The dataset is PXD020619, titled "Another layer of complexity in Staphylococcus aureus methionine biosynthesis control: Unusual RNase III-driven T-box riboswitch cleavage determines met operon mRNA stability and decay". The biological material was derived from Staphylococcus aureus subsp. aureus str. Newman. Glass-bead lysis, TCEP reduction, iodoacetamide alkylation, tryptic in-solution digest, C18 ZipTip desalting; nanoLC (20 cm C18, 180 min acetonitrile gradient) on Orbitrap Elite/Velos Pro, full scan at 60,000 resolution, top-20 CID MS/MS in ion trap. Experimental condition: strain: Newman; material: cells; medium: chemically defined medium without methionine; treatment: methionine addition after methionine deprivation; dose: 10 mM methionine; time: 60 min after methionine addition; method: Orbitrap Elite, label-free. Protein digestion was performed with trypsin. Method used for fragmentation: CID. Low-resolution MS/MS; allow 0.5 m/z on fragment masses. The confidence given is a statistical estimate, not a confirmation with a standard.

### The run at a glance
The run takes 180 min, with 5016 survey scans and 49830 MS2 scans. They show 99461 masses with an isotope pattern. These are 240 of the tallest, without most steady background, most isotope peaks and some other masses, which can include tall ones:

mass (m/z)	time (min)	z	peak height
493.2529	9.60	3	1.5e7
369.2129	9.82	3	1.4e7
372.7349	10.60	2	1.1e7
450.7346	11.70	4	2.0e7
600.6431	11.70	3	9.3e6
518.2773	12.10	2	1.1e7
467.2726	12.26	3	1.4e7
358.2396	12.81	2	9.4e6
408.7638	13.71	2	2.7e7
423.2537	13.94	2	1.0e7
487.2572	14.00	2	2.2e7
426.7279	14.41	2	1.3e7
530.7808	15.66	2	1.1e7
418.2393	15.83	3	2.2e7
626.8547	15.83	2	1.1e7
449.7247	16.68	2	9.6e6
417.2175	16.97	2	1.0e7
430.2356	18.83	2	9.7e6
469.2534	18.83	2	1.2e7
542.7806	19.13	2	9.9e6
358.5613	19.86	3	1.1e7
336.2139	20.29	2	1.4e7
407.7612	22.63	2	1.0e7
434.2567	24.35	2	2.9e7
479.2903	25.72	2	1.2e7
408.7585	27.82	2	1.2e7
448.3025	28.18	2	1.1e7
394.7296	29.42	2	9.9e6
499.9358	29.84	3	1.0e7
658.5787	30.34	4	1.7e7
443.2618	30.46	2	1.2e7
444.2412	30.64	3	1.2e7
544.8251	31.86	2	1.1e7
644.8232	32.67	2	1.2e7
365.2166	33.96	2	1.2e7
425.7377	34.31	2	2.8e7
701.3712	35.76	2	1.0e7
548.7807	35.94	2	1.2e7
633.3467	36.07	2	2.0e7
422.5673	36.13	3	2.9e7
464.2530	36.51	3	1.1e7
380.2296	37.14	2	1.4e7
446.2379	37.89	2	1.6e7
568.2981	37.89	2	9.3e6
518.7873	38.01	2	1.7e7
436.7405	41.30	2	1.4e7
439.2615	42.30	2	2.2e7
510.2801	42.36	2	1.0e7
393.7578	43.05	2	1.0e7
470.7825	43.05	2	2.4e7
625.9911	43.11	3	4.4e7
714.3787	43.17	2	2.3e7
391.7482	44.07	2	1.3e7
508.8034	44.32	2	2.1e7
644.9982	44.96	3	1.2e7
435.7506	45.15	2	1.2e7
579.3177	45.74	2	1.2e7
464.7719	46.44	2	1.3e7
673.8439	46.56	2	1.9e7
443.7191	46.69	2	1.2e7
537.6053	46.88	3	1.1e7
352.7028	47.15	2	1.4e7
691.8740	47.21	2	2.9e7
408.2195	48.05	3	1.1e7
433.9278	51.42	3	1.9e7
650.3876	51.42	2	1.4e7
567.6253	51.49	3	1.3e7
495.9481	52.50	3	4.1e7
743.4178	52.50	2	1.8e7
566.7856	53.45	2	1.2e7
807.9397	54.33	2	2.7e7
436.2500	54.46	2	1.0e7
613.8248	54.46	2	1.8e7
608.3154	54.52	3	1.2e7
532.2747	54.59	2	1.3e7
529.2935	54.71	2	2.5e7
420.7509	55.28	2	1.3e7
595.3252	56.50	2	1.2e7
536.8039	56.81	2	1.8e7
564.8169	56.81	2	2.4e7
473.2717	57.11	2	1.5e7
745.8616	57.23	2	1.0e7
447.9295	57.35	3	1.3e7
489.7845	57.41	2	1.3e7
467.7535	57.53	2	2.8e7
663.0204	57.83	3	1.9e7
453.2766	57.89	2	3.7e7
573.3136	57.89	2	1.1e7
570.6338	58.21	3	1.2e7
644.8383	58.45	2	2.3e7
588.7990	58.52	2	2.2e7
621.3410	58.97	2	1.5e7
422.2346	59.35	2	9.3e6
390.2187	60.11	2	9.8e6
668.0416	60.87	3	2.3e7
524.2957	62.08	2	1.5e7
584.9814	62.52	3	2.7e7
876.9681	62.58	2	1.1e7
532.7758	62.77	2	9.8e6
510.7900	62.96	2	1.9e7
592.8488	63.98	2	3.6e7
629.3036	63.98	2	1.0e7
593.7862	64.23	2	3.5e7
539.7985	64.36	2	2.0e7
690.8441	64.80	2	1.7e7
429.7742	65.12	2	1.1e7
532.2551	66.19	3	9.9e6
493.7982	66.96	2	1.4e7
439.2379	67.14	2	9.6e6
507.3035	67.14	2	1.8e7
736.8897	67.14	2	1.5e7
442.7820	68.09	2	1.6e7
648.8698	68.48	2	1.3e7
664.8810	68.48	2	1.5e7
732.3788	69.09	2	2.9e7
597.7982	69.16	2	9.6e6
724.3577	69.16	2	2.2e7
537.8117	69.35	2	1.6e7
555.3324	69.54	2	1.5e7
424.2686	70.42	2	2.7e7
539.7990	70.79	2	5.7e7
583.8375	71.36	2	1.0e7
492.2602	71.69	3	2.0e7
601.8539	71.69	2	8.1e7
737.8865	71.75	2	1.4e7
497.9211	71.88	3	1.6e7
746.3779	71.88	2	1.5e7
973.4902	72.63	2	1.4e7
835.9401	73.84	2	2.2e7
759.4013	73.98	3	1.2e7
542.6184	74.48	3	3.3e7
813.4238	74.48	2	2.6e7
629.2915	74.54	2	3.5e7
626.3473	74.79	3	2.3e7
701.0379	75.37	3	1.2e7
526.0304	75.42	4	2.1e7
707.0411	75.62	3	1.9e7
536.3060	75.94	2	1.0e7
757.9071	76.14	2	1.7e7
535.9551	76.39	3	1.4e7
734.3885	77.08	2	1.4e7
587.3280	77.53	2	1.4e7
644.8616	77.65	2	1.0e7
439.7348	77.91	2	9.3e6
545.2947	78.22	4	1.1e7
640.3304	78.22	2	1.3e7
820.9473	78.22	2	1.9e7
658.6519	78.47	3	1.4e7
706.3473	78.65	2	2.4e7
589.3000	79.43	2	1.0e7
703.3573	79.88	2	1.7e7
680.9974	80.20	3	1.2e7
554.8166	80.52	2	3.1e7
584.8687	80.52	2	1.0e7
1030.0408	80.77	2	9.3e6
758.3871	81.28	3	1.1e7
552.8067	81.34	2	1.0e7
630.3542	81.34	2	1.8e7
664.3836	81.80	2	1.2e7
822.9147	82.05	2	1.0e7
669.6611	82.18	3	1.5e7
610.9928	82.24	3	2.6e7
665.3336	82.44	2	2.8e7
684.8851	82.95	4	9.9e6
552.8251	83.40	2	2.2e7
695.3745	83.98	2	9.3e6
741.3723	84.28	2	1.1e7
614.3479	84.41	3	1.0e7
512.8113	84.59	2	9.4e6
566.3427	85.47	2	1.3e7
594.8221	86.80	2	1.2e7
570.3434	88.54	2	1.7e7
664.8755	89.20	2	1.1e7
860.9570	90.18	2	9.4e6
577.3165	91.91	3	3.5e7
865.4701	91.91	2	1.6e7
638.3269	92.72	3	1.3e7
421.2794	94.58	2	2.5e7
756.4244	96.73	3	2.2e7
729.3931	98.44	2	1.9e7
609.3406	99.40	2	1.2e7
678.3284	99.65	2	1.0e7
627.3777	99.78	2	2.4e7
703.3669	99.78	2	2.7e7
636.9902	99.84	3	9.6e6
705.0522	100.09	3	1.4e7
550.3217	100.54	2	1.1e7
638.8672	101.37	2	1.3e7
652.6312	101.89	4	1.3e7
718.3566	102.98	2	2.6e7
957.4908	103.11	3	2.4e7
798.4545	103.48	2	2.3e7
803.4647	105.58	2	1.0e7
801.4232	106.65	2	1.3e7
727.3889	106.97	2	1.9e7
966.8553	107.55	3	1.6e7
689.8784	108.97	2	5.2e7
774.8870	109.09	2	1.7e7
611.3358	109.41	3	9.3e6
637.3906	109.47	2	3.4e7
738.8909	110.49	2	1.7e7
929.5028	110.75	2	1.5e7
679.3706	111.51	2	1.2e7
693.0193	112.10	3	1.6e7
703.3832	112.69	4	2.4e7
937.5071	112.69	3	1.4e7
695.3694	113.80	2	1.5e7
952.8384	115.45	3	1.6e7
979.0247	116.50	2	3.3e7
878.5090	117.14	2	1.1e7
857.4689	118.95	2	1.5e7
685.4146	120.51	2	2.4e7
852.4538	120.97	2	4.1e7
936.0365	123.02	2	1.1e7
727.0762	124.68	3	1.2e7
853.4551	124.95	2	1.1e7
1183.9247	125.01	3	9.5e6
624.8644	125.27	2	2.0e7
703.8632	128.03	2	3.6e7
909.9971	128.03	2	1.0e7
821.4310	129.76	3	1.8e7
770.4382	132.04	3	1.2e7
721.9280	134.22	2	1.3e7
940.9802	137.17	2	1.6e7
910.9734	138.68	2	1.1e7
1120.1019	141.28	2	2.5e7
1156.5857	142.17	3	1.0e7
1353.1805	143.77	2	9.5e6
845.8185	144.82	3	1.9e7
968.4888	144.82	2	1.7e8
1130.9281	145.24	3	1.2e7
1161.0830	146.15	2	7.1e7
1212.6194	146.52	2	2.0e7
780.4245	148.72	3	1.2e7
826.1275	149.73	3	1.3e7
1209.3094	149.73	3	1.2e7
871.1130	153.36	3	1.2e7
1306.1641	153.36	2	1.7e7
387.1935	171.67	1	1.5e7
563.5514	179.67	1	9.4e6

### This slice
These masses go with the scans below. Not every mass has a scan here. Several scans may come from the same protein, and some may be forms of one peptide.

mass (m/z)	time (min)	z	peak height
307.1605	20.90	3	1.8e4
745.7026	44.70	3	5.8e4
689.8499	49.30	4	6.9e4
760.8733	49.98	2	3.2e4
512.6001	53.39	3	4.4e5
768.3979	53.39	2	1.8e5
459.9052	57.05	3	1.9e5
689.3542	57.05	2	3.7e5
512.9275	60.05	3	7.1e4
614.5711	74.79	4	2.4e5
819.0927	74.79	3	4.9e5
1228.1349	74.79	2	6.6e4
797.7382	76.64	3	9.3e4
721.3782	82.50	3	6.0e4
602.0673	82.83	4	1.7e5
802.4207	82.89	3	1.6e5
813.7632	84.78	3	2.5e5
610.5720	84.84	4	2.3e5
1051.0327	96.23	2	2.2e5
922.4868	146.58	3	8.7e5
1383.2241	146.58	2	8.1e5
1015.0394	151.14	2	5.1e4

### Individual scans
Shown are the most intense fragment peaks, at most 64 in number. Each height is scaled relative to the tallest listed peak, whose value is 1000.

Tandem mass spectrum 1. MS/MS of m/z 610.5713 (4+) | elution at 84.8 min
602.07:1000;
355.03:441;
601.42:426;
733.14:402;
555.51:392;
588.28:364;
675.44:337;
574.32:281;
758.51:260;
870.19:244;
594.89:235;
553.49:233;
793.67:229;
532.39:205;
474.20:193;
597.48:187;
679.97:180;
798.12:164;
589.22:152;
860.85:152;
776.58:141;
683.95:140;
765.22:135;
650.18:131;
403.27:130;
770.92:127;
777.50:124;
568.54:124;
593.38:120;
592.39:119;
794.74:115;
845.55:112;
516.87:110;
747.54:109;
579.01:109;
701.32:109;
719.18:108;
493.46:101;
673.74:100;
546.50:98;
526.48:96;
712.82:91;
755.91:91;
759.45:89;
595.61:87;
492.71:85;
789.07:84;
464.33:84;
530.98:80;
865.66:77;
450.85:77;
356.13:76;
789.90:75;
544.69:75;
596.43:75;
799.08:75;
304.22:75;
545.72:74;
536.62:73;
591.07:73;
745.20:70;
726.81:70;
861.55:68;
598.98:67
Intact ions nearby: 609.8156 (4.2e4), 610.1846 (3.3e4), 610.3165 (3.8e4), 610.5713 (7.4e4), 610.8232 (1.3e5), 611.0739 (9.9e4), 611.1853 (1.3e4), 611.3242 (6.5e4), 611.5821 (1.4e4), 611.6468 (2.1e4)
Peak labels: 304.22 = y2 +ER, 403.27 = y3 +V, 474.20 = y4 +A, 588.28 = y5 +N, 701.32 = y6 +L, 758.51 = y7 +G, 845.55 = y8 +S, 553.49 = b10(2+), 675.44 = b12(2+) +IM, 719.18 = b13(2+) +S, 747.54 = b14(2+) +G, 798.12 = b15(2+) +T, 870.19 = b17(2+) +SG, 589.22 = y5+i, 759.45 = y7+i
Possible identities:
* KLAHEINADLIMSGTSGLNAVER: 0.99
From: Putative universal stress protein SAV1710 (SAV1710, Q99TF3)

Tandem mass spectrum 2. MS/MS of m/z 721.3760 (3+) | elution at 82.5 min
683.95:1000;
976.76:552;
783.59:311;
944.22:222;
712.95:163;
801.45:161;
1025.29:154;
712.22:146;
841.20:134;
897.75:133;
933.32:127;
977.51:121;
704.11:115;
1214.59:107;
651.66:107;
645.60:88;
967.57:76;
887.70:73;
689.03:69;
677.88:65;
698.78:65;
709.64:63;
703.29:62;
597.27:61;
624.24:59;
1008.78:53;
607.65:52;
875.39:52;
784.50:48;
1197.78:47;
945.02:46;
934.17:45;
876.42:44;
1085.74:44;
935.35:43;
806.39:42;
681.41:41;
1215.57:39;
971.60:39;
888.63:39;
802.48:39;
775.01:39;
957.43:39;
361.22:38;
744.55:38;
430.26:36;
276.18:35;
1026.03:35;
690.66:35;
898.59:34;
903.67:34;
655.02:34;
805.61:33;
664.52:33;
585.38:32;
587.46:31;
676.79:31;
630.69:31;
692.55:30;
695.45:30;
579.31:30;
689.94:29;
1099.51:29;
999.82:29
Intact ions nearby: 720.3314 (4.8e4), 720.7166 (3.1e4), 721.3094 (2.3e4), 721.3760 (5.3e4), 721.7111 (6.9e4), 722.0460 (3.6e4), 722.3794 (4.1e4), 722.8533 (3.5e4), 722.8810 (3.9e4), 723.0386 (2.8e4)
Peak labels: 276.18 = y2 +EK, 681.41 = y5 +EFE, 957.43 = y7 +FE, 783.59 = y12(2+), 841.20 = y13(2+) +D, 897.75 = y14(2+) +L, 933.32 = y15(2+) +A, 976.76 = y16(2+) +S, 651.66 = y16(3+), 1025.29 = y17(2+) +P, 683.95 = y17(3+), 597.27 = b6, 944.22 = b16(2+), 579.31 = b6-H2O
Possible identities:
* LPSALDNRPLKFEEFEEK: 0.99
From: UvrABC system protein B (uvrB, P67424)

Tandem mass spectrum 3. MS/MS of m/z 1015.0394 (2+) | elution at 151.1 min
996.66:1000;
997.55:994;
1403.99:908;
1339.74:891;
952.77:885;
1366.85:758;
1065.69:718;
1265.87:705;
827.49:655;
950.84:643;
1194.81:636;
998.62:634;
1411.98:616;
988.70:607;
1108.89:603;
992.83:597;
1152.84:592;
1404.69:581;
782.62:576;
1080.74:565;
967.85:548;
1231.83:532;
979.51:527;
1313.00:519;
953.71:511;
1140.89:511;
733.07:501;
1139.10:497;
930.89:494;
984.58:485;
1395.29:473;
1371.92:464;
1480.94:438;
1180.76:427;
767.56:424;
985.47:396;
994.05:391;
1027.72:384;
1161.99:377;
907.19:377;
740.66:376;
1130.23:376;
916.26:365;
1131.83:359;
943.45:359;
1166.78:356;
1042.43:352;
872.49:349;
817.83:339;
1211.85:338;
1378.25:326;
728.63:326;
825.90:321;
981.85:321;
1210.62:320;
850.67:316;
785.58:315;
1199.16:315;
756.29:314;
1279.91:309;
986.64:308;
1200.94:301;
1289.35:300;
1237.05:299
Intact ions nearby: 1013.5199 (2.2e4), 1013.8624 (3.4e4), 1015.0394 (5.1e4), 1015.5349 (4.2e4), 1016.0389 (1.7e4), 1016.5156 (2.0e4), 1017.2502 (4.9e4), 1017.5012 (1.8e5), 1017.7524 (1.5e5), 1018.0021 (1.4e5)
Peak labels: 785.58 = y6, 1027.72 = y8 +EI, 1211.85 = y10 +AI, 1411.98 = y12 +VT
Possible identities:
* QLNYVVTAIEIFEQYAK: 0.98
From: phosphomevalonate kinase (mvaK2, A0A0H3K785)

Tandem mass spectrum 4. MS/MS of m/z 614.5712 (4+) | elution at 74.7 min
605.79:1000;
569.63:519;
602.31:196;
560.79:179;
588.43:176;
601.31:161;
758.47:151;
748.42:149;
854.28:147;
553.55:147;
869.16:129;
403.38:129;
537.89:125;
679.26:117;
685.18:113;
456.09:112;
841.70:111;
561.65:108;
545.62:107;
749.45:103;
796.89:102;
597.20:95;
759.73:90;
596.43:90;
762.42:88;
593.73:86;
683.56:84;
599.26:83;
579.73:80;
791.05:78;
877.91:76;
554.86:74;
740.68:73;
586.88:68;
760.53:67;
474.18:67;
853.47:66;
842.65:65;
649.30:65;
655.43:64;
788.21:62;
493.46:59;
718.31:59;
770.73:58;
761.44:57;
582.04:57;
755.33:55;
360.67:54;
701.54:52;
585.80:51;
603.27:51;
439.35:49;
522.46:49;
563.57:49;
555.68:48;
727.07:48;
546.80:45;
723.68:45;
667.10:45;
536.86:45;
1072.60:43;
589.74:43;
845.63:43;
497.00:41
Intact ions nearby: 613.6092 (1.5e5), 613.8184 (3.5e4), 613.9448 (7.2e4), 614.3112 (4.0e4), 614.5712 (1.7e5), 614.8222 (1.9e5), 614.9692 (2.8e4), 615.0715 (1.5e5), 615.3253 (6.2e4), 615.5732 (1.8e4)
Compared with scan 1, the neutral mass is about 16.00 Da heavier. Recurring here: scan 1's b10(2+), y3, y5, y6, y7 and y8. Shifted by that mass, divided by the ion's charge: that scan's b13(2+) to 727.07.
Peak labels: 403.38 = y3 +VER, 588.43 = y5 +NA, 701.54 = y6 +L, 758.47 = y7 +G, 845.63 = y8 +S, 553.55 = b10(2+), 727.07 = b13(2+) +IM(ox)S, 869.16 = b17-H2O(2+), 683.56 = b12(2+) or y6-H2O
Possible identities:
* KLAHEINADLIM(ox)SGTSGLNAVER: 0.99
From: Putative universal stress protein SAV1710 (SAV1710, Q99TF3)

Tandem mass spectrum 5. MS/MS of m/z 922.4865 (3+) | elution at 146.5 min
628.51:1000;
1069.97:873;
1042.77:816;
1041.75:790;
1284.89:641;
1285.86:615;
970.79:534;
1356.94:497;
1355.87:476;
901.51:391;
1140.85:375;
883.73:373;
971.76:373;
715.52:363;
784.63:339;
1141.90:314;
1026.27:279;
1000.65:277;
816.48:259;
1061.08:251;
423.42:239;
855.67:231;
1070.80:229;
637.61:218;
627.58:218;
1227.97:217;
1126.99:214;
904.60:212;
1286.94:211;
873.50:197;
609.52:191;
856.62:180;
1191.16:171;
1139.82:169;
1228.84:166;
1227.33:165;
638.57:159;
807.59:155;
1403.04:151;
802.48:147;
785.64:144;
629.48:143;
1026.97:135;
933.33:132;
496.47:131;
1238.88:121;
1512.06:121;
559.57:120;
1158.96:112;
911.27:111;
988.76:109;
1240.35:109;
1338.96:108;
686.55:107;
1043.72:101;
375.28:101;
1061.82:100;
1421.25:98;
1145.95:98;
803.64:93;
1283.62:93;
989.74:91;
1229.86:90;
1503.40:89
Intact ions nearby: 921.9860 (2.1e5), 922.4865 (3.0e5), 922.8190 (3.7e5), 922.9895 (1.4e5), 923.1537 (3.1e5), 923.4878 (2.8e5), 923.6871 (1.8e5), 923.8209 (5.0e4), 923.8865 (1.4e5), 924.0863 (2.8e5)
Peak labels: 628.51 = y5, 715.52 = y6 +S, 901.51 = y7 +W, 1000.65 = y8 +V, 1126.99 = y19(2+), 1191.16 = y20(2+) +E, 1283.62 = y22(2+) +LA, 627.58 = b6, 883.73 = b16(2+), 933.33 = b17(2+) +V, 1026.27 = b18(2+) +W, 496.47 = b5-H2O, 609.52 = b6-H2O, 1069.97 = b19(2+) or y18(2+), 629.48 = y5+i
Possible identities:
* TVLAEIPEIQDTEVNIVWSPPWTK: 0.90
From: MIP18 family-like domain-containing protein (NWMN_0843, A0A0H3KBT0)

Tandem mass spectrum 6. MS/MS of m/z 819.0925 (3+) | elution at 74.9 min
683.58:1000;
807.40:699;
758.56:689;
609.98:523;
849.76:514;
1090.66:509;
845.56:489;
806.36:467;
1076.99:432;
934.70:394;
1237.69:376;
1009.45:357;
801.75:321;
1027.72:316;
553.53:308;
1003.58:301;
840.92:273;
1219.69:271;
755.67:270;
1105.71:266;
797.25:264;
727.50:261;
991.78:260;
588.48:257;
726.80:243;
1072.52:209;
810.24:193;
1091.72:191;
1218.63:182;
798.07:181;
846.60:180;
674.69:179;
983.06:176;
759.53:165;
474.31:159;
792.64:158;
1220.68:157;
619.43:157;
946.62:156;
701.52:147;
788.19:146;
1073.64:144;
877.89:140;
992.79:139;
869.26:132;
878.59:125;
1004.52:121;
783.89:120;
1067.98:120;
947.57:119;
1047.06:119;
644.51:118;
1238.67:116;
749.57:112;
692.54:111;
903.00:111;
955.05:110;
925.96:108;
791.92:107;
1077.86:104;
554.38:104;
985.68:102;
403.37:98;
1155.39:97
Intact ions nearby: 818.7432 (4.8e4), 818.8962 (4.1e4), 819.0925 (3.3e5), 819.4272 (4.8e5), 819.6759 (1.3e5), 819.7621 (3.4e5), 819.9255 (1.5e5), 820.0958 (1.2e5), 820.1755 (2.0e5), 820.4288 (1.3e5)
The same neutral mass as scan 4, at another charge and at about the same time. The peaks in common include that scan's b10(2+), y3, y5, y6, y7 and y8.
Peak labels: 403.37 = y3 +VER, 474.31 = y4 +A, 588.48 = y5 +N, 701.52 = y6 +L, 758.56 = y7 +G, 845.56 = y8 +S, 946.62 = y9 +T, 1003.58 = y10 +G, 1090.66 = y11 +S, 1237.69 = y12 +M(ox), 619.43 = y12(2+), 692.54 = b6, 1105.71 = b10, 553.53 = b10(2+), 609.98 = b11(2+) +I, 683.58 = b12(2+) +M(ox), 755.67 = b14(2+) +SG, 806.36 = b15(2+) +T, 849.76 = b16(2+) +S, 934.70 = b18(2+) +GL, 991.78 = b19(2+) +N, 1076.99 = b21(2+) +AV, 1219.69 = y12-H2O, 759.53 = y7+i, 846.60 = y8+i, 947.57 = y9+i, 1004.52 = y10+i, 1091.72 = y11+i, 1220.68 = y12-H2O+i, 1238.67 = y12+i
Possible identities:
* KLAHEINADLIM(ox)SGTSGLNAVER: 0.99
From: Putative universal stress protein SAV1710 (SAV1710, Q99TF3)

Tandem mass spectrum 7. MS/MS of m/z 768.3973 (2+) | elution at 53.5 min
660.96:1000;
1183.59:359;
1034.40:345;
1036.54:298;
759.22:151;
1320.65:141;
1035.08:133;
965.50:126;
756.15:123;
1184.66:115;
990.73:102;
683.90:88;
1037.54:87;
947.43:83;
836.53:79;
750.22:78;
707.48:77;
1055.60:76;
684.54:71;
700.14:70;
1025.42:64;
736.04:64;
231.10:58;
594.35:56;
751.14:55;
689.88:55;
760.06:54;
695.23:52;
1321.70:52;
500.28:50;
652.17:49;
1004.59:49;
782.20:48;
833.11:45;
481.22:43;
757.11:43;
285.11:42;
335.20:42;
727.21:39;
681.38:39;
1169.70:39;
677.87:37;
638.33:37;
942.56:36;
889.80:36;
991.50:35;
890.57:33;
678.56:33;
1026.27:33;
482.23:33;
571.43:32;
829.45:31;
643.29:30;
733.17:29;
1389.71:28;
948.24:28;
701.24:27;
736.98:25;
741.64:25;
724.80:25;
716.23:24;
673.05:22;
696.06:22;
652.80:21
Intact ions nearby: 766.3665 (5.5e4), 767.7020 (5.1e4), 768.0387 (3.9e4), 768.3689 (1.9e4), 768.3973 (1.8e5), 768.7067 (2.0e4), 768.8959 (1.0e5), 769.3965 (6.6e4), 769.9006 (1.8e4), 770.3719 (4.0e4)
Peak labels: 481.22 = y4, 594.35 = y5 +L, 707.48 = y6 +L, 836.53 = y7 +E, 965.50 = y8 +E, 1036.54 = y9 +A, 1183.59 = y10 +F, 1320.65 = y11 +H, 660.96 = y11(2+), 500.28 = b4, 571.43 = b5 +A, 829.45 = b7 +EE, 942.56 = b8 +L, 1055.60 = b9 +L, 1169.70 = b10 +N, 1389.71 = b12 +GY, 947.43 = y8-H2O, 335.20 = b3-H2O, 759.22 = p-H2O(2+), 948.24 = y8-H2O+i, 1184.66 = y10+i, 1321.70 = y11+i
Possible identities:
* SKHFAEELLNGYK: 0.99
From: Putative universal stress protein SAV1710 (SAV1710, Q99TF3)

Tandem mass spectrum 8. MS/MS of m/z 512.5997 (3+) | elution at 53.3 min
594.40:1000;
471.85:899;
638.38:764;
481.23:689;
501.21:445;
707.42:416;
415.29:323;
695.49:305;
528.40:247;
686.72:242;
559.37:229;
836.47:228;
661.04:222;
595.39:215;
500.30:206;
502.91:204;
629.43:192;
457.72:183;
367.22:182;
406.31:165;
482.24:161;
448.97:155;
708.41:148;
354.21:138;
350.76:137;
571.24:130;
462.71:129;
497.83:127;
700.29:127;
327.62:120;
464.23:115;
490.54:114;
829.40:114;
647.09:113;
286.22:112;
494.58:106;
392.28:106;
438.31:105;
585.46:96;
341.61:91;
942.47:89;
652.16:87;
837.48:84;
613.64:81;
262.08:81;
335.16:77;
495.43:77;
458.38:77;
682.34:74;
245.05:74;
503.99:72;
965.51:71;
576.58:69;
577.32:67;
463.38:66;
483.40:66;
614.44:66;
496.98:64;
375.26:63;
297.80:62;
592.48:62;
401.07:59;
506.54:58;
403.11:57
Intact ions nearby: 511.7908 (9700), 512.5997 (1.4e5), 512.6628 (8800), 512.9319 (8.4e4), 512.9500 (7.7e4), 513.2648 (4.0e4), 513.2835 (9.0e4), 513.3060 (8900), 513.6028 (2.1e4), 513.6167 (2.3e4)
The same neutral mass as scan 7, in a different charge state and at about the same time. Recurring here: scan 7's b7, b8, y4, y5, y6, y7, y8 and y11(2+).
Peak labels: 367.22 = y3 +GYK, 481.23 = y4 +N, 594.40 = y5 +L, 297.80 = y5(2+), 707.42 = y6 +L, 354.21 = y6(2+), 836.47 = y7 +E, 965.51 = y8 +E, 592.48 = y10(2+) +FA, 661.04 = y11(2+) +H, 500.30 = b4, 571.24 = b5 +A, 286.22 = b5(2+), 700.29 = b6 +E, 350.76 = b6(2+), 829.40 = b7 +E, 415.29 = b7(2+), 942.47 = b8 +L, 471.85 = b8(2+), 528.40 = b9(2+) +L, 585.46 = b10(2+) +N, 695.49 = b12(2+) +GY, 577.32 = y5-NH3, 335.16 = b3-H2O, 682.34 = b6-H2O, 406.31 = b7-H2O(2+), 462.71 = b8-H2O(2+), 464.23 = y4-NH3 or b12(3+), 595.39 = y5+i, 708.41 = y6+i, 837.48 = y7+i
Possible identities:
* SKHFAEELLNGYK: 0.99
From: Putative universal stress protein SAV1710 (SAV1710, Q99TF3)

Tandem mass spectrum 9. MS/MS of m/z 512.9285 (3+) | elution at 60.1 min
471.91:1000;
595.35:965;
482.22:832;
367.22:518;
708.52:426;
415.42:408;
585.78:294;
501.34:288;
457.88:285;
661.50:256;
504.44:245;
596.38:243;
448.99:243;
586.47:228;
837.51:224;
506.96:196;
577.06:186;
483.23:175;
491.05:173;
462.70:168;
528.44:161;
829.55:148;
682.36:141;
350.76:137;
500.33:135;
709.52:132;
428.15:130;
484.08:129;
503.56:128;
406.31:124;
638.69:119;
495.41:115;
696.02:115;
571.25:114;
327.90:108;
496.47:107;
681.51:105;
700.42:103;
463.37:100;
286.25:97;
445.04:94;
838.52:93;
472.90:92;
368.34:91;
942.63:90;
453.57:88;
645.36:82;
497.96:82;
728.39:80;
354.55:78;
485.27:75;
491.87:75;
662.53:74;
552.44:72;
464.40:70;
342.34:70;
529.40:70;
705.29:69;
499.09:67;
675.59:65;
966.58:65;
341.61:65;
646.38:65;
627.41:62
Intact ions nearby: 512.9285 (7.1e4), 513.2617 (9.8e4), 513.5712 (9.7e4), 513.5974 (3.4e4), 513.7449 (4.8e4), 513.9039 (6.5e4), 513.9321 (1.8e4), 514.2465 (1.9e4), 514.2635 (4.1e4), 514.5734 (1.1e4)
Against scan 8, this peptide measures about 0.99 Da heavier. Recurring here: that scan's b6(2+), b7(2+), b8, b8(2+), b9(2+), b10(2+), y3 and y11(2+).
Peak labels: 367.22 = y3 +GYK, 482.22 = y4 +N(deam), 595.35 = y5 +L, 708.52 = y6 +L, 837.51 = y7 +E, 966.58 = y8 +E, 661.50 = y11(2+) +HFA, 500.33 = b4, 286.25 = b5(2+) +A, 700.42 = b6 +E, 350.76 = b6(2+), 415.42 = b7(2+) +E, 942.63 = b8 +L, 471.91 = b8(2+), 528.44 = b9(2+) +L, 585.78 = b10(2+) +N(deam), 696.02 = b12(2+) +GY, 682.36 = b6-H2O, 406.31 = b7-H2O(2+), 368.34 = y3+i, 483.23 = y4+i, 596.38 = y5+i, 709.52 = y6+i, 838.52 = y7+i
Possible identities:
* SKHFAEELLN(deam)GYK: 0.99
From: Putative universal stress protein SAV1710 (SAV1710, Q99TF3)

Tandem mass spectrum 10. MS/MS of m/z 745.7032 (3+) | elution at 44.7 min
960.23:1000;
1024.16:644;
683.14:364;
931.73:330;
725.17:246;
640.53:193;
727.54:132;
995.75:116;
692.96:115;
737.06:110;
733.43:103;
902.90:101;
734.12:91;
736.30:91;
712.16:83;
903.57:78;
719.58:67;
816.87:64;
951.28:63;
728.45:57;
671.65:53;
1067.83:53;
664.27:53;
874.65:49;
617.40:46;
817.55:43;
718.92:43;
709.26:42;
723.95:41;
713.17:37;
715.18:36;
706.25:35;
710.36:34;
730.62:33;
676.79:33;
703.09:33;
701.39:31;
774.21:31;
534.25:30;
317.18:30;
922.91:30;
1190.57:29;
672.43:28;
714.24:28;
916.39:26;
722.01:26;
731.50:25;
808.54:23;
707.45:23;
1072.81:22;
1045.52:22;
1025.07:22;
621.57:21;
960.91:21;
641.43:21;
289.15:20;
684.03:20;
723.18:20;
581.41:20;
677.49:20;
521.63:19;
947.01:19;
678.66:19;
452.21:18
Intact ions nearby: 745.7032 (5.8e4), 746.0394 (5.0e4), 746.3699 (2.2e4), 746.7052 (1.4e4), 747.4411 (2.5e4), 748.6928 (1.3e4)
Peak labels: 733.43 = y6, 737.06 = y13(2+), 816.87 = y14(2+) +C(cam), 874.65 = y15(2+) +D, 902.90 = y16(2+) +G, 931.73 = y17(2+) +G, 960.23 = y18(2+) +G, 640.53 = y18(3+), 995.75 = y19(2+) +A, 1024.16 = y20(2+) +G, 683.14 = y20(3+), 712.16 = y21(3+) +S, 317.18 = b4, 916.39 = b19(2+)
Possible identities:
* TSGAGGGDC(cam)GITIINKDVDKEK: 0.99
From: phosphomevalonate kinase (mvaK2, A0A0H3K785)

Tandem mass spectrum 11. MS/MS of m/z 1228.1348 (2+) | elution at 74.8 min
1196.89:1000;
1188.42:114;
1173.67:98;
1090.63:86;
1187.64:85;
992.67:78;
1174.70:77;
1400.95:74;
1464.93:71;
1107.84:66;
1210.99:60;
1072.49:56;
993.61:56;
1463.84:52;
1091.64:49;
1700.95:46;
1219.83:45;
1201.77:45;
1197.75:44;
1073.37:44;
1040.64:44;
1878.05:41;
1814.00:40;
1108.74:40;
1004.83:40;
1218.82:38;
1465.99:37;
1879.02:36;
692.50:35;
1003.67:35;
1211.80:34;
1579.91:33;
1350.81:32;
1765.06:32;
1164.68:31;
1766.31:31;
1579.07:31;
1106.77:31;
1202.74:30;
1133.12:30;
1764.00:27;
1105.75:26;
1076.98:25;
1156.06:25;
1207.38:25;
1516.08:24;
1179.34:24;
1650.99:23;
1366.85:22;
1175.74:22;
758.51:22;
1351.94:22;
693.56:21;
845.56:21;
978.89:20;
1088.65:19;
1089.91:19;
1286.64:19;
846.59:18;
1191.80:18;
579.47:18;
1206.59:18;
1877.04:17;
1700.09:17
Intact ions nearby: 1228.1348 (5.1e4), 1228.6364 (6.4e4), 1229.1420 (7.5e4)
The same neutral mass as scan 6, in a different charge state and at about the same time. Shared peaks include that scan's b6, b10, y7, y8 and y11.
Peak labels: 758.51 = y7, 845.56 = y8 +S, 1090.63 = y11 +SGT, 1350.81 = y13 +IM(ox), 1463.84 = y14 +L, 1764.00 = y17 +NAD, 1877.04 = y18 +I, 1107.84 = y21(2+) +AHE, 579.47 = b5, 692.50 = b6 +I, 992.67 = b9 +NAD, 1105.75 = b10 +L, 1218.82 = b11 +I, 1088.65 = b10-NH3, 1201.77 = b11-NH3, 993.61 = b9+i, 1091.64 = y11+i, 1202.74 = b11-NH3+i, 1351.94 = y13+i, 1765.06 = y17+i
Possible identities:
* KLAHEINADLIM(ox)SGTSGLNAVER: 0.99
From: Putative universal stress protein SAV1710 (SAV1710, Q99TF3)

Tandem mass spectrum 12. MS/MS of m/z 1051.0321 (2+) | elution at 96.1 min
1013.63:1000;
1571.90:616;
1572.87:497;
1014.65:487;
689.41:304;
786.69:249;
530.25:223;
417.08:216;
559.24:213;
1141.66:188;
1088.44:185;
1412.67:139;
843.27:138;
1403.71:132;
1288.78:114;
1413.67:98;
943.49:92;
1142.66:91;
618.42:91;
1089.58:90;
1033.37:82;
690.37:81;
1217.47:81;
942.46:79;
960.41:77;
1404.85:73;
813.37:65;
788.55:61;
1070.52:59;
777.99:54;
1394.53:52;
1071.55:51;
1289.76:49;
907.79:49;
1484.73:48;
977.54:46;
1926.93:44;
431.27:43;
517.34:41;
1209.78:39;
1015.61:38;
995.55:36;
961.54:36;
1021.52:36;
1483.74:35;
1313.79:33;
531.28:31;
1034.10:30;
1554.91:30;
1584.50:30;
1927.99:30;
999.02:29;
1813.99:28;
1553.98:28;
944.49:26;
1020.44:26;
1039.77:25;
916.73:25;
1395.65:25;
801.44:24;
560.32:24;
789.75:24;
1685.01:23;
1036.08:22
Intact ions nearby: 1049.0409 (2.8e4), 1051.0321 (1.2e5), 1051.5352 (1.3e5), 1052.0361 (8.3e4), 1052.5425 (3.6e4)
Peak labels: 517.34 = y4, 618.42 = y5 +T, 689.41 = y6 +A, 788.55 = y7 +V, 916.73 = y8 +Q, 1013.63 = y9 +P, 1141.66 = y10 +Q, 1288.78 = y11 +F, 1403.71 = y12 +D, 1571.90 = y14 +PA, 786.69 = y14(2+), 1685.01 = y15 +L, 843.27 = y15(2+), 417.08 = b3 +(cam)-TEE, 530.25 = b4 +L, 813.37 = b7 +PAD, 960.41 = b8 +F, 1088.44 = b9 +Q, 1412.67 = b12 +PQV, 1483.74 = b13 +A, 1926.93 = b17, 995.55 = y9-H2O, 1554.91 = y14-NH3, 942.46 = b8-H2O, 1070.52 = b9-H2O, 531.28 = b4+i, 690.37 = y6+i, 961.54 = b8+i, 1014.65 = y9+i, 1089.58 = b9+i, 1142.66 = y10+i, 1289.76 = y11+i, 1404.85 = y12+i, 1413.67 = b12+i, 1572.87 = y14+i, 1927.99 = b17+i
Possible identities:
* (cam)-TEELPADFQPQVATTQLR: 0.70
From: Putative universal stress protein SAV1710 (SAV1710, Q99TF3), if the peptide is right

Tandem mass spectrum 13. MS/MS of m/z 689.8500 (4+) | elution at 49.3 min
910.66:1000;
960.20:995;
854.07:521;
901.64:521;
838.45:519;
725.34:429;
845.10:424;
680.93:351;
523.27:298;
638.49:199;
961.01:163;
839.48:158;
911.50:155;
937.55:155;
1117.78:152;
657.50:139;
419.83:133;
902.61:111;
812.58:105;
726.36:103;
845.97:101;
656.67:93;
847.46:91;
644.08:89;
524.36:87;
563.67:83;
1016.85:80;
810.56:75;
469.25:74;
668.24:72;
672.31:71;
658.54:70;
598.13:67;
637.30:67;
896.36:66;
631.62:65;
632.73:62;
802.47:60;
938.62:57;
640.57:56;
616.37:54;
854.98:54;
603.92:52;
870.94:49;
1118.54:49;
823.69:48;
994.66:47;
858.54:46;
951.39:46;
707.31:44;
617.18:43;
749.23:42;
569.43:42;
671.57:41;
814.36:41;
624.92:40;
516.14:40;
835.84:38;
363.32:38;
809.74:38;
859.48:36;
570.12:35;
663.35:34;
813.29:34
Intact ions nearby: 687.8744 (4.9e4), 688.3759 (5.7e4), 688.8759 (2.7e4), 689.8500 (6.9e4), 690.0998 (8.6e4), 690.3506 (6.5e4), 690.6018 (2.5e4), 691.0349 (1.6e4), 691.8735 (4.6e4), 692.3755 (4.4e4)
Peak labels: 523.27 = y5, 638.49 = y6 +D, 725.34 = y7 +S, 838.45 = y8 +I, 419.83 = y8(2+), 937.55 = y9 +V, 469.25 = y9(2+), 994.66 = y18(2+), 812.58 = y22(3+), 810.56 = b14(2+), 854.07 = b15(2+) +S, 910.66 = b16(2+) +I, 960.20 = b17(2+) +V, 1117.78 = b20(2+) +ISD, 847.46 = b23(3+) +PHA, 845.10 = b15-H2O(2+), 901.64 = b16-H2O(2+), 524.36 = y5+i, 726.36 = y7+i, 839.48 = y8+i, 938.62 = y9+i
Possible identities:
* ALHHNPVTFSRDEDSIVISDPHAAK: 0.99
From: phosphomevalonate kinase (mvaK2, A0A0H3K785)

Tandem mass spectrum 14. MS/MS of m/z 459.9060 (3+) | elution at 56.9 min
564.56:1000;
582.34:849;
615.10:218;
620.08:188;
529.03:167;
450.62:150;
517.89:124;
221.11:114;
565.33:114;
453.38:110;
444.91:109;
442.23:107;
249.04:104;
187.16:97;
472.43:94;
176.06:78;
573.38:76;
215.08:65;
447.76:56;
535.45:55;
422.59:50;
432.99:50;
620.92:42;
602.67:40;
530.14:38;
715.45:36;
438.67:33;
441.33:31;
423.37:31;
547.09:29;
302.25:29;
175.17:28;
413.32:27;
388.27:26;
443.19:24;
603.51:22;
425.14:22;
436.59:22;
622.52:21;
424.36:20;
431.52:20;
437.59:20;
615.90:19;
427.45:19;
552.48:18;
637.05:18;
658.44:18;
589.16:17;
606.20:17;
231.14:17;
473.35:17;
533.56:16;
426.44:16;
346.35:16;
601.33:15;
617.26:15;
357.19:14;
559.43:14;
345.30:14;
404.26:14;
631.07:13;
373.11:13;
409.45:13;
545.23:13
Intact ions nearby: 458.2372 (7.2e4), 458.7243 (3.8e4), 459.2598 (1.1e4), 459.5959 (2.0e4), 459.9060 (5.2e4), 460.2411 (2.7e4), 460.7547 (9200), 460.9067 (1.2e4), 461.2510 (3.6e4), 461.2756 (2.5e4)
Peak labels: 388.27 = y4, 535.45 = y5 +F, 517.89 = y9(2+), 582.34 = y10(2+) +E, 215.08 = b2 +DV, 187.16 = a2
Possible identities:
* DVETRLEFGSPK: 0.95
From: Putative universal stress protein SAV1710 (SAV1710, Q99TF3)

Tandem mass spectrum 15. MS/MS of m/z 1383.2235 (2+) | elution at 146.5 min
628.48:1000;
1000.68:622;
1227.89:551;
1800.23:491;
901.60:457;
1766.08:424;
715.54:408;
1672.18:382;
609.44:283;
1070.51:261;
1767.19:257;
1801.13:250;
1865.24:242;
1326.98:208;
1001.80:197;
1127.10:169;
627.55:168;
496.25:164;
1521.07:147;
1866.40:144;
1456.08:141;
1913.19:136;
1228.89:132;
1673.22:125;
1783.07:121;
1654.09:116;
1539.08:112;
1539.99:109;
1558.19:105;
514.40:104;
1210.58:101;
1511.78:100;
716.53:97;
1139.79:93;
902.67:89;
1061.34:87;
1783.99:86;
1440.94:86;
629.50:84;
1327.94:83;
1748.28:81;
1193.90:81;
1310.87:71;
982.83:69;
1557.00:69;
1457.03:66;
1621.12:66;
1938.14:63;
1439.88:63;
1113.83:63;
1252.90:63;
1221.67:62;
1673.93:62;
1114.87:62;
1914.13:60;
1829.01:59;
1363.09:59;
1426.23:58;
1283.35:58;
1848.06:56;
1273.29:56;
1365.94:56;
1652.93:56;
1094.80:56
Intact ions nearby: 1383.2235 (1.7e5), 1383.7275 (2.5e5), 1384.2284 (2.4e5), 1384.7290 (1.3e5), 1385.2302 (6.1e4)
Same neutral mass as scan 5, at another charge and at about the same time. Shared peaks include that scan's b6, y5, y6, y7, y8 and y22(2+).
Peak labels: 628.48 = y5, 715.54 = y6 +S, 901.60 = y7 +W, 1000.68 = y8 +V, 1113.83 = y9 +I, 1227.89 = y10 +N, 1326.98 = y11 +V, 1456.08 = y12 +E, 1557.00 = y13 +T, 1672.18 = y14 +D, 1800.23 = y15 +Q, 1913.19 = y16 +I, 1070.51 = y18(2+) +PE, 1283.35 = y22(2+), 514.40 = b5, 627.55 = b6 +I, 1094.80 = b10, 1310.87 = b12 +DT, 1439.88 = b13 +E, 1539.08 = b14 +V, 1652.93 = b15 +N, 1766.08 = b16 +I, 1865.24 = b17 +V, 982.83 = y8-H2O, 1654.09 = y14-H2O, 1783.07 = y15-NH3, 1061.34 = y18-H2O(2+), 609.44 = b6-H2O, 1521.07 = b14-H2O, 1848.06 = b17-NH3, 629.50 = y5+i, 716.53 = y6+i, 902.67 = y7+i, 1001.80 = y8+i, 1228.89 = y10+i, 1327.94 = y11+i, 1457.03 = y12+i, 1673.22 = y14+i, 1767.19 = b16+i, 1783.99 = y15-NH3+i, 1801.13 = y15+i, 1866.40 = b17+i, 1914.13 = y16+i
Possible identities:
* TVLAEIPEIQDTEVNIVWSPPWTK: 0.99
From: MIP18 family-like domain-containing protein (NWMN_0843, A0A0H3KBT0)

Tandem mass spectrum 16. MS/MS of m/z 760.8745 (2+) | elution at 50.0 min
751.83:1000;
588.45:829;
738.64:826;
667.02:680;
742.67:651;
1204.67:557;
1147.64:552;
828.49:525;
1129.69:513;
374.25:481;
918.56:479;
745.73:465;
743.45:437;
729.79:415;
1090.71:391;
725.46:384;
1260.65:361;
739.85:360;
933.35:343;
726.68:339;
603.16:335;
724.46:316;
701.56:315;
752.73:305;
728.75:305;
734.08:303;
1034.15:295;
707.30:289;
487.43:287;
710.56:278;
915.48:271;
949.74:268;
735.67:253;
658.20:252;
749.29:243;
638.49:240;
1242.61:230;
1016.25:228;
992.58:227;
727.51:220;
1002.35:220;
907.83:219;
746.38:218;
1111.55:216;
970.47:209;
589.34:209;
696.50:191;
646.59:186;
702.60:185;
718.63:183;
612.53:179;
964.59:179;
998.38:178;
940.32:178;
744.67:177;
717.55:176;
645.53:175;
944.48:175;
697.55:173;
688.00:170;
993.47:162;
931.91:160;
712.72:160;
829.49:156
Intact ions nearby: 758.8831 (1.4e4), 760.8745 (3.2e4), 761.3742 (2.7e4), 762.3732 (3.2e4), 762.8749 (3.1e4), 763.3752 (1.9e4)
Peak labels: 487.43 = y4, 588.45 = y5 +T, 701.56 = y6 +I, 918.56 = y8 +C(cam)G, 1090.71 = y10 +GD, 1147.64 = y11 +G, 1204.67 = y12 +G, 638.49 = y13(2+) +A, 667.02 = y14(2+) +G, 710.56 = y15(2+) +S, 933.35 = b11, 1260.65 = b14 +TII, 915.48 = b11-H2O, 1242.61 = b14-H2O, 374.25 = b5 or y3, 603.16 = y12(2+) or b8, 751.83 = p-H2O(2+), 589.34 = y5+i, 702.60 = y6+i
Possible identities:
* TSGAGGGDC(cam)GITIINK: 0.99
From: phosphomevalonate kinase (mvaK2, A0A0H3K785)

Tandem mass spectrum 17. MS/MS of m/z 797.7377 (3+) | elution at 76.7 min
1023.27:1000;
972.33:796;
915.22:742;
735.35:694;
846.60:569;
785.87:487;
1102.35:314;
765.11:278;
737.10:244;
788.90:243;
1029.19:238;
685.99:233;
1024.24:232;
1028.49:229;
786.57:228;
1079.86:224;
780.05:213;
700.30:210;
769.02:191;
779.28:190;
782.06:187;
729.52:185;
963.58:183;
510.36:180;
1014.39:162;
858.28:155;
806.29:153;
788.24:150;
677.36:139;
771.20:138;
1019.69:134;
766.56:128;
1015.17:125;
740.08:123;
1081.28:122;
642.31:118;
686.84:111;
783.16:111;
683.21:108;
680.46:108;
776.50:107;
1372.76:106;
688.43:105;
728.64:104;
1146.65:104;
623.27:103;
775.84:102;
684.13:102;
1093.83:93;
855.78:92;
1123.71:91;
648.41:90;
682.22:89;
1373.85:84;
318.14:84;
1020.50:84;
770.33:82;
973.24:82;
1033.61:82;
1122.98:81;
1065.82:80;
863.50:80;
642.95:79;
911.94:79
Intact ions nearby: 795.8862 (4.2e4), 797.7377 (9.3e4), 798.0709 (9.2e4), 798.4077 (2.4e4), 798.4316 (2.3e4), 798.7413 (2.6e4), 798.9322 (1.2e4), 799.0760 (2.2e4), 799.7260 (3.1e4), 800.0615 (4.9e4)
Peak labels: 677.36 = y6, 806.29 = y7 +E, 1033.61 = y9 +NL, 1146.65 = y10 +L, 1372.76 = y12 +PE, 765.11 = y13(2+) +R, 846.60 = y14(2+) +Y, 915.22 = y15(2+) +H, 972.33 = y16(2+) +N, 1028.49 = y17(2+) +L, 1102.35 = y18(2+) +F, 735.35 = y18(3+), 769.02 = y19(3+) +T, 700.30 = b6, 863.50 = b7 +Y, 623.27 = b10(2+) +RPE, 737.10 = b12(2+) +LN, 858.28 = b14(2+) +LE, 1023.27 = b17(2+) +TND, 1079.86 = b18(2+) +I, 1122.98 = b19(2+) +S, 642.95 = y16-NH3(3+), 318.14 = b3-H2O, 510.36 = b8(2+) or y13(3+), 1019.69 = b8 or y17-H2O(2+), 1373.85 = y12+i
Possible identities:
* STFLNHYRPELNLETNDISK: 0.99
From: Small ribosomal subunit biogenesis GTPase RsgA (rsgA, P67681)

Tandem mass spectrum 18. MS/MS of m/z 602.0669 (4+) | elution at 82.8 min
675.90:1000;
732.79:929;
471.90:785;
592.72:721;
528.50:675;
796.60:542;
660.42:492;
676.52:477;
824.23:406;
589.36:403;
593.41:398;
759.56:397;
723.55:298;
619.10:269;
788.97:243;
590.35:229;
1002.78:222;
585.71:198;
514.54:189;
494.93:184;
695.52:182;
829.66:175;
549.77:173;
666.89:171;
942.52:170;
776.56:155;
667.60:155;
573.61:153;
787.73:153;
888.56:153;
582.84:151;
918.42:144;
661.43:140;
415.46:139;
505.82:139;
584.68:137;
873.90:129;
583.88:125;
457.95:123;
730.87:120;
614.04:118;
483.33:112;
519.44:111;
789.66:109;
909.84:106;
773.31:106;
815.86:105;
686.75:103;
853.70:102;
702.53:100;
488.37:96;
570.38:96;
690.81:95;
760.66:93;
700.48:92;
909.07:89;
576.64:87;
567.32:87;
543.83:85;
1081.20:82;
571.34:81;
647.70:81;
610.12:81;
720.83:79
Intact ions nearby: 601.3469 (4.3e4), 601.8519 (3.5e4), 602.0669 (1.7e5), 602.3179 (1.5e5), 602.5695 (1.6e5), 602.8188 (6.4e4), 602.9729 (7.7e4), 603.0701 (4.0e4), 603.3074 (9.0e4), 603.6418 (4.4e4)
Against scan 8, this peptide measures about 869.46 Da heavier. Recurring here: that scan's b7(2+), b8, b8(2+), b9(2+) and b12(2+). Shifted by that mass, divided by the ion's charge: that scan's y5(2+) to 732.79 (y14(2+) here), y6(2+) to 788.97 (y15(2+) here).
Peak labels: 488.37 = y5, 589.36 = y6 +T, 660.42 = y7 +A, 888.56 = y9 +EV, 619.10 = y12(2+) +GYK, 675.90 = y13(2+) +N, 732.79 = y14(2+) +L, 788.97 = y15(2+) +L, 853.70 = y16(2+) +E, 415.46 = b7(2+), 942.52 = b8 +L, 471.90 = b8(2+), 528.50 = b9(2+) +L, 614.04 = b11(2+) +NG, 695.52 = b12(2+) +Y, 824.23 = b14(2+) +KE, 720.83 = b20(3+), 759.56 = y8 or b13(2+), 909.07 = b16(2+) or y17-H2O(2+), 661.43 = y7+i
Possible identities:
* SKHFAEELLNGYKEVATNAGVK: 0.99
From: Putative universal stress protein SAV1710 (SAV1710, Q99TF3)

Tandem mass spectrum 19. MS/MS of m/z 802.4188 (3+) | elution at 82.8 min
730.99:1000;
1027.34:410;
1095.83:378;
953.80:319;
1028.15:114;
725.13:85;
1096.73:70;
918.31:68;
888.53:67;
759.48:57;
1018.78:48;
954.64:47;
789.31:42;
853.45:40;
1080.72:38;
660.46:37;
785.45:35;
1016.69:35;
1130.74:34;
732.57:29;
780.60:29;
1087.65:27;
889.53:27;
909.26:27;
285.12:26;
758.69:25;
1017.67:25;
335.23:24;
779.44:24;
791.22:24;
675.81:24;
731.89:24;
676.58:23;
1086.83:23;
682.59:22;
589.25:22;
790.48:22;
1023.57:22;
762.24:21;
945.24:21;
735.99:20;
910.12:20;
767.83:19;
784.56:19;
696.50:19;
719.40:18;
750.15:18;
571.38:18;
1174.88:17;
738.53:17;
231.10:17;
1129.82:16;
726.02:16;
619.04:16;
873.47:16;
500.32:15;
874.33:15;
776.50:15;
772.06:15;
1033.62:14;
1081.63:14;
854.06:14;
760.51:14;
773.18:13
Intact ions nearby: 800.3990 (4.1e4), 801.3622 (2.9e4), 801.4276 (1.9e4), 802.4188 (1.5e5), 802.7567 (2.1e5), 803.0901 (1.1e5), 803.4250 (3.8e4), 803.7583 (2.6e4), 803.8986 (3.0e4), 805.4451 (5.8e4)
The same neutral mass as scan 18, in a different charge state and at about the same time. Recurring here: scan 18's y6, y7, y9, y13(2+), y14(2+) and y16(2+).
Peak labels: 589.25 = y6, 660.46 = y7 +A, 888.53 = y9 +EV, 675.81 = y13(2+), 732.57 = y14(2+) +L, 853.45 = y16(2+) +EL, 918.31 = y17(2+) +E, 953.80 = y18(2+) +A, 1027.34 = y19(2+) +F, 1095.83 = y20(2+) +H, 730.99 = y20(3+), 1080.72 = b20(2+), 335.23 = b3-H2O, 725.13 = y20-H2O(3+) or y20-NH3(3+), 889.53 = y9+i
Possible identities:
* SKHFAEELLNGYKEVATNAGVK: 0.99
From: Putative universal stress protein SAV1710 (SAV1710, Q99TF3)

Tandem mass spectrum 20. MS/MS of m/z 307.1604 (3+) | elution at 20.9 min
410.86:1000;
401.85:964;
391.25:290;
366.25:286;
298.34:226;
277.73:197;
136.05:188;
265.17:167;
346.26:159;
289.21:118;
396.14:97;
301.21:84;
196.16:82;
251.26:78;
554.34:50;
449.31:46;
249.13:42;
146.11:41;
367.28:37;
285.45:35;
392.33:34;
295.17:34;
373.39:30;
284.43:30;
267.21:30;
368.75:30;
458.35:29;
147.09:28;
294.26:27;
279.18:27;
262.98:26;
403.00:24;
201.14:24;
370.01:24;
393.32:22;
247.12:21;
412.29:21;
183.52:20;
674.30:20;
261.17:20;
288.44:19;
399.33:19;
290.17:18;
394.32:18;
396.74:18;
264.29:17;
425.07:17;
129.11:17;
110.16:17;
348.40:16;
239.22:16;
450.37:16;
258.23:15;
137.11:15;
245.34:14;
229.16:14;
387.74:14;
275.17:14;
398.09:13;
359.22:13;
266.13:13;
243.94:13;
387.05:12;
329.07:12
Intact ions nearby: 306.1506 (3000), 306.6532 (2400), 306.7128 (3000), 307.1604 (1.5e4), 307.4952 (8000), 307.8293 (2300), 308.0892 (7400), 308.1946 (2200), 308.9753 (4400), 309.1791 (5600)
Peak labels: 294.26 = y2 +FK, 391.25 = y3 +P, 196.16 = y3(2+), 554.34 = y4 +Y, 277.73 = y4(2+), 346.26 = y5(2+) +H, 410.86 = y6(2+) +E, 366.25 = b3 +VEH, 265.17 = b4(2+) +Y, 401.85 = y6-H2O(2+), 201.14 = a2, 301.21 = p-H2O(3+), 136.05 = immonium Y, 367.28 = b3+i, 392.33 = y3+i
Possible identities:
* VEHYPFK: 0.99
From: UvrABC system protein B (uvrB, P67424)

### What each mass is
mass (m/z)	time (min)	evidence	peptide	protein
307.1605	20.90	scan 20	VEHYPFK	uvrB
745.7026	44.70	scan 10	TSGAGGGDC(cam)GITIINKDVDKEK	mvaK2
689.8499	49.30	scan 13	ALHHNPVTFSRDEDSIVISDPHAAK	mvaK2
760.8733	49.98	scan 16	TSGAGGGDC(cam)GITIINK	mvaK2
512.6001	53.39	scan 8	SKHFAEELLNGYK	SAV1710
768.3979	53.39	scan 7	SKHFAEELLNGYK	SAV1710
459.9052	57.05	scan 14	DVETRLEFGSPK	SAV1710
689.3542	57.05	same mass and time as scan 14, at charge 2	DVETRLEFGSPK	SAV1710
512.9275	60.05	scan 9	SKHFAEELLN(deam)GYK	SAV1710
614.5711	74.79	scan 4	KLAHEINADLIM(ox)SGTSGLNAVER	SAV1710
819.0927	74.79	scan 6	KLAHEINADLIM(ox)SGTSGLNAVER	SAV1710
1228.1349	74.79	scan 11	KLAHEINADLIM(ox)SGTSGLNAVER	SAV1710
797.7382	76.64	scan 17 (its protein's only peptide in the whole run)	STFLNHYRPELNLETNDISK	rsgA (rests on one peptide)
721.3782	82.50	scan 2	LPSALDNRPLKFEEFEEK	uvrB
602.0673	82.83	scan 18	SKHFAEELLNGYKEVATNAGVK	SAV1710
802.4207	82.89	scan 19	SKHFAEELLNGYKEVATNAGVK	SAV1710
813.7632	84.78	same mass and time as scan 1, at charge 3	KLAHEINADLIMSGTSGLNAVER	SAV1710
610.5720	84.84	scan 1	KLAHEINADLIMSGTSGLNAVER	SAV1710
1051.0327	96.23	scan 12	(cam)-TEELPADFQPQVATTQLR (uncertain)	SAV1710, if the peptide is right
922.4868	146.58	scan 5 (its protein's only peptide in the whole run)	TVLAEIPEIQDTEVNIVWSPPWTK	MIP18 family-like domain-containing protein (A0A0H3KBT0) (rests on one peptide)
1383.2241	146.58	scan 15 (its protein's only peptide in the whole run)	TVLAEIPEIQDTEVNIVWSPPWTK	MIP18 family-like domain-containing protein (A0A0H3KBT0) (rests on one peptide)
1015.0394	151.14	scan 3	QLNYVVTAIEIFEQYAK	mvaK2

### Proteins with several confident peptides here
- Scans 1, 4, 6, 7, 8, 9, 11, 14, 18 and 19: 4 peptides of Putative universal stress protein SAV1710 (SAV1710, Q99TF3). These scans cover residues 60-93 and 99-121 of its 166 residues. Scan 12 may belong here too.
- Scans 2 and 20: 2 peptides of UvrABC system protein B (uvrB, P67424). These scans cover residues 4-10 and 372-389 of its 663 residues.
- Scans 3, 10, 13 and 16: 4 peptides of phosphomevalonate kinase (mvaK2, A0A0H3K785). These scans cover residues 52-93 and 316-337 of its 358 residues.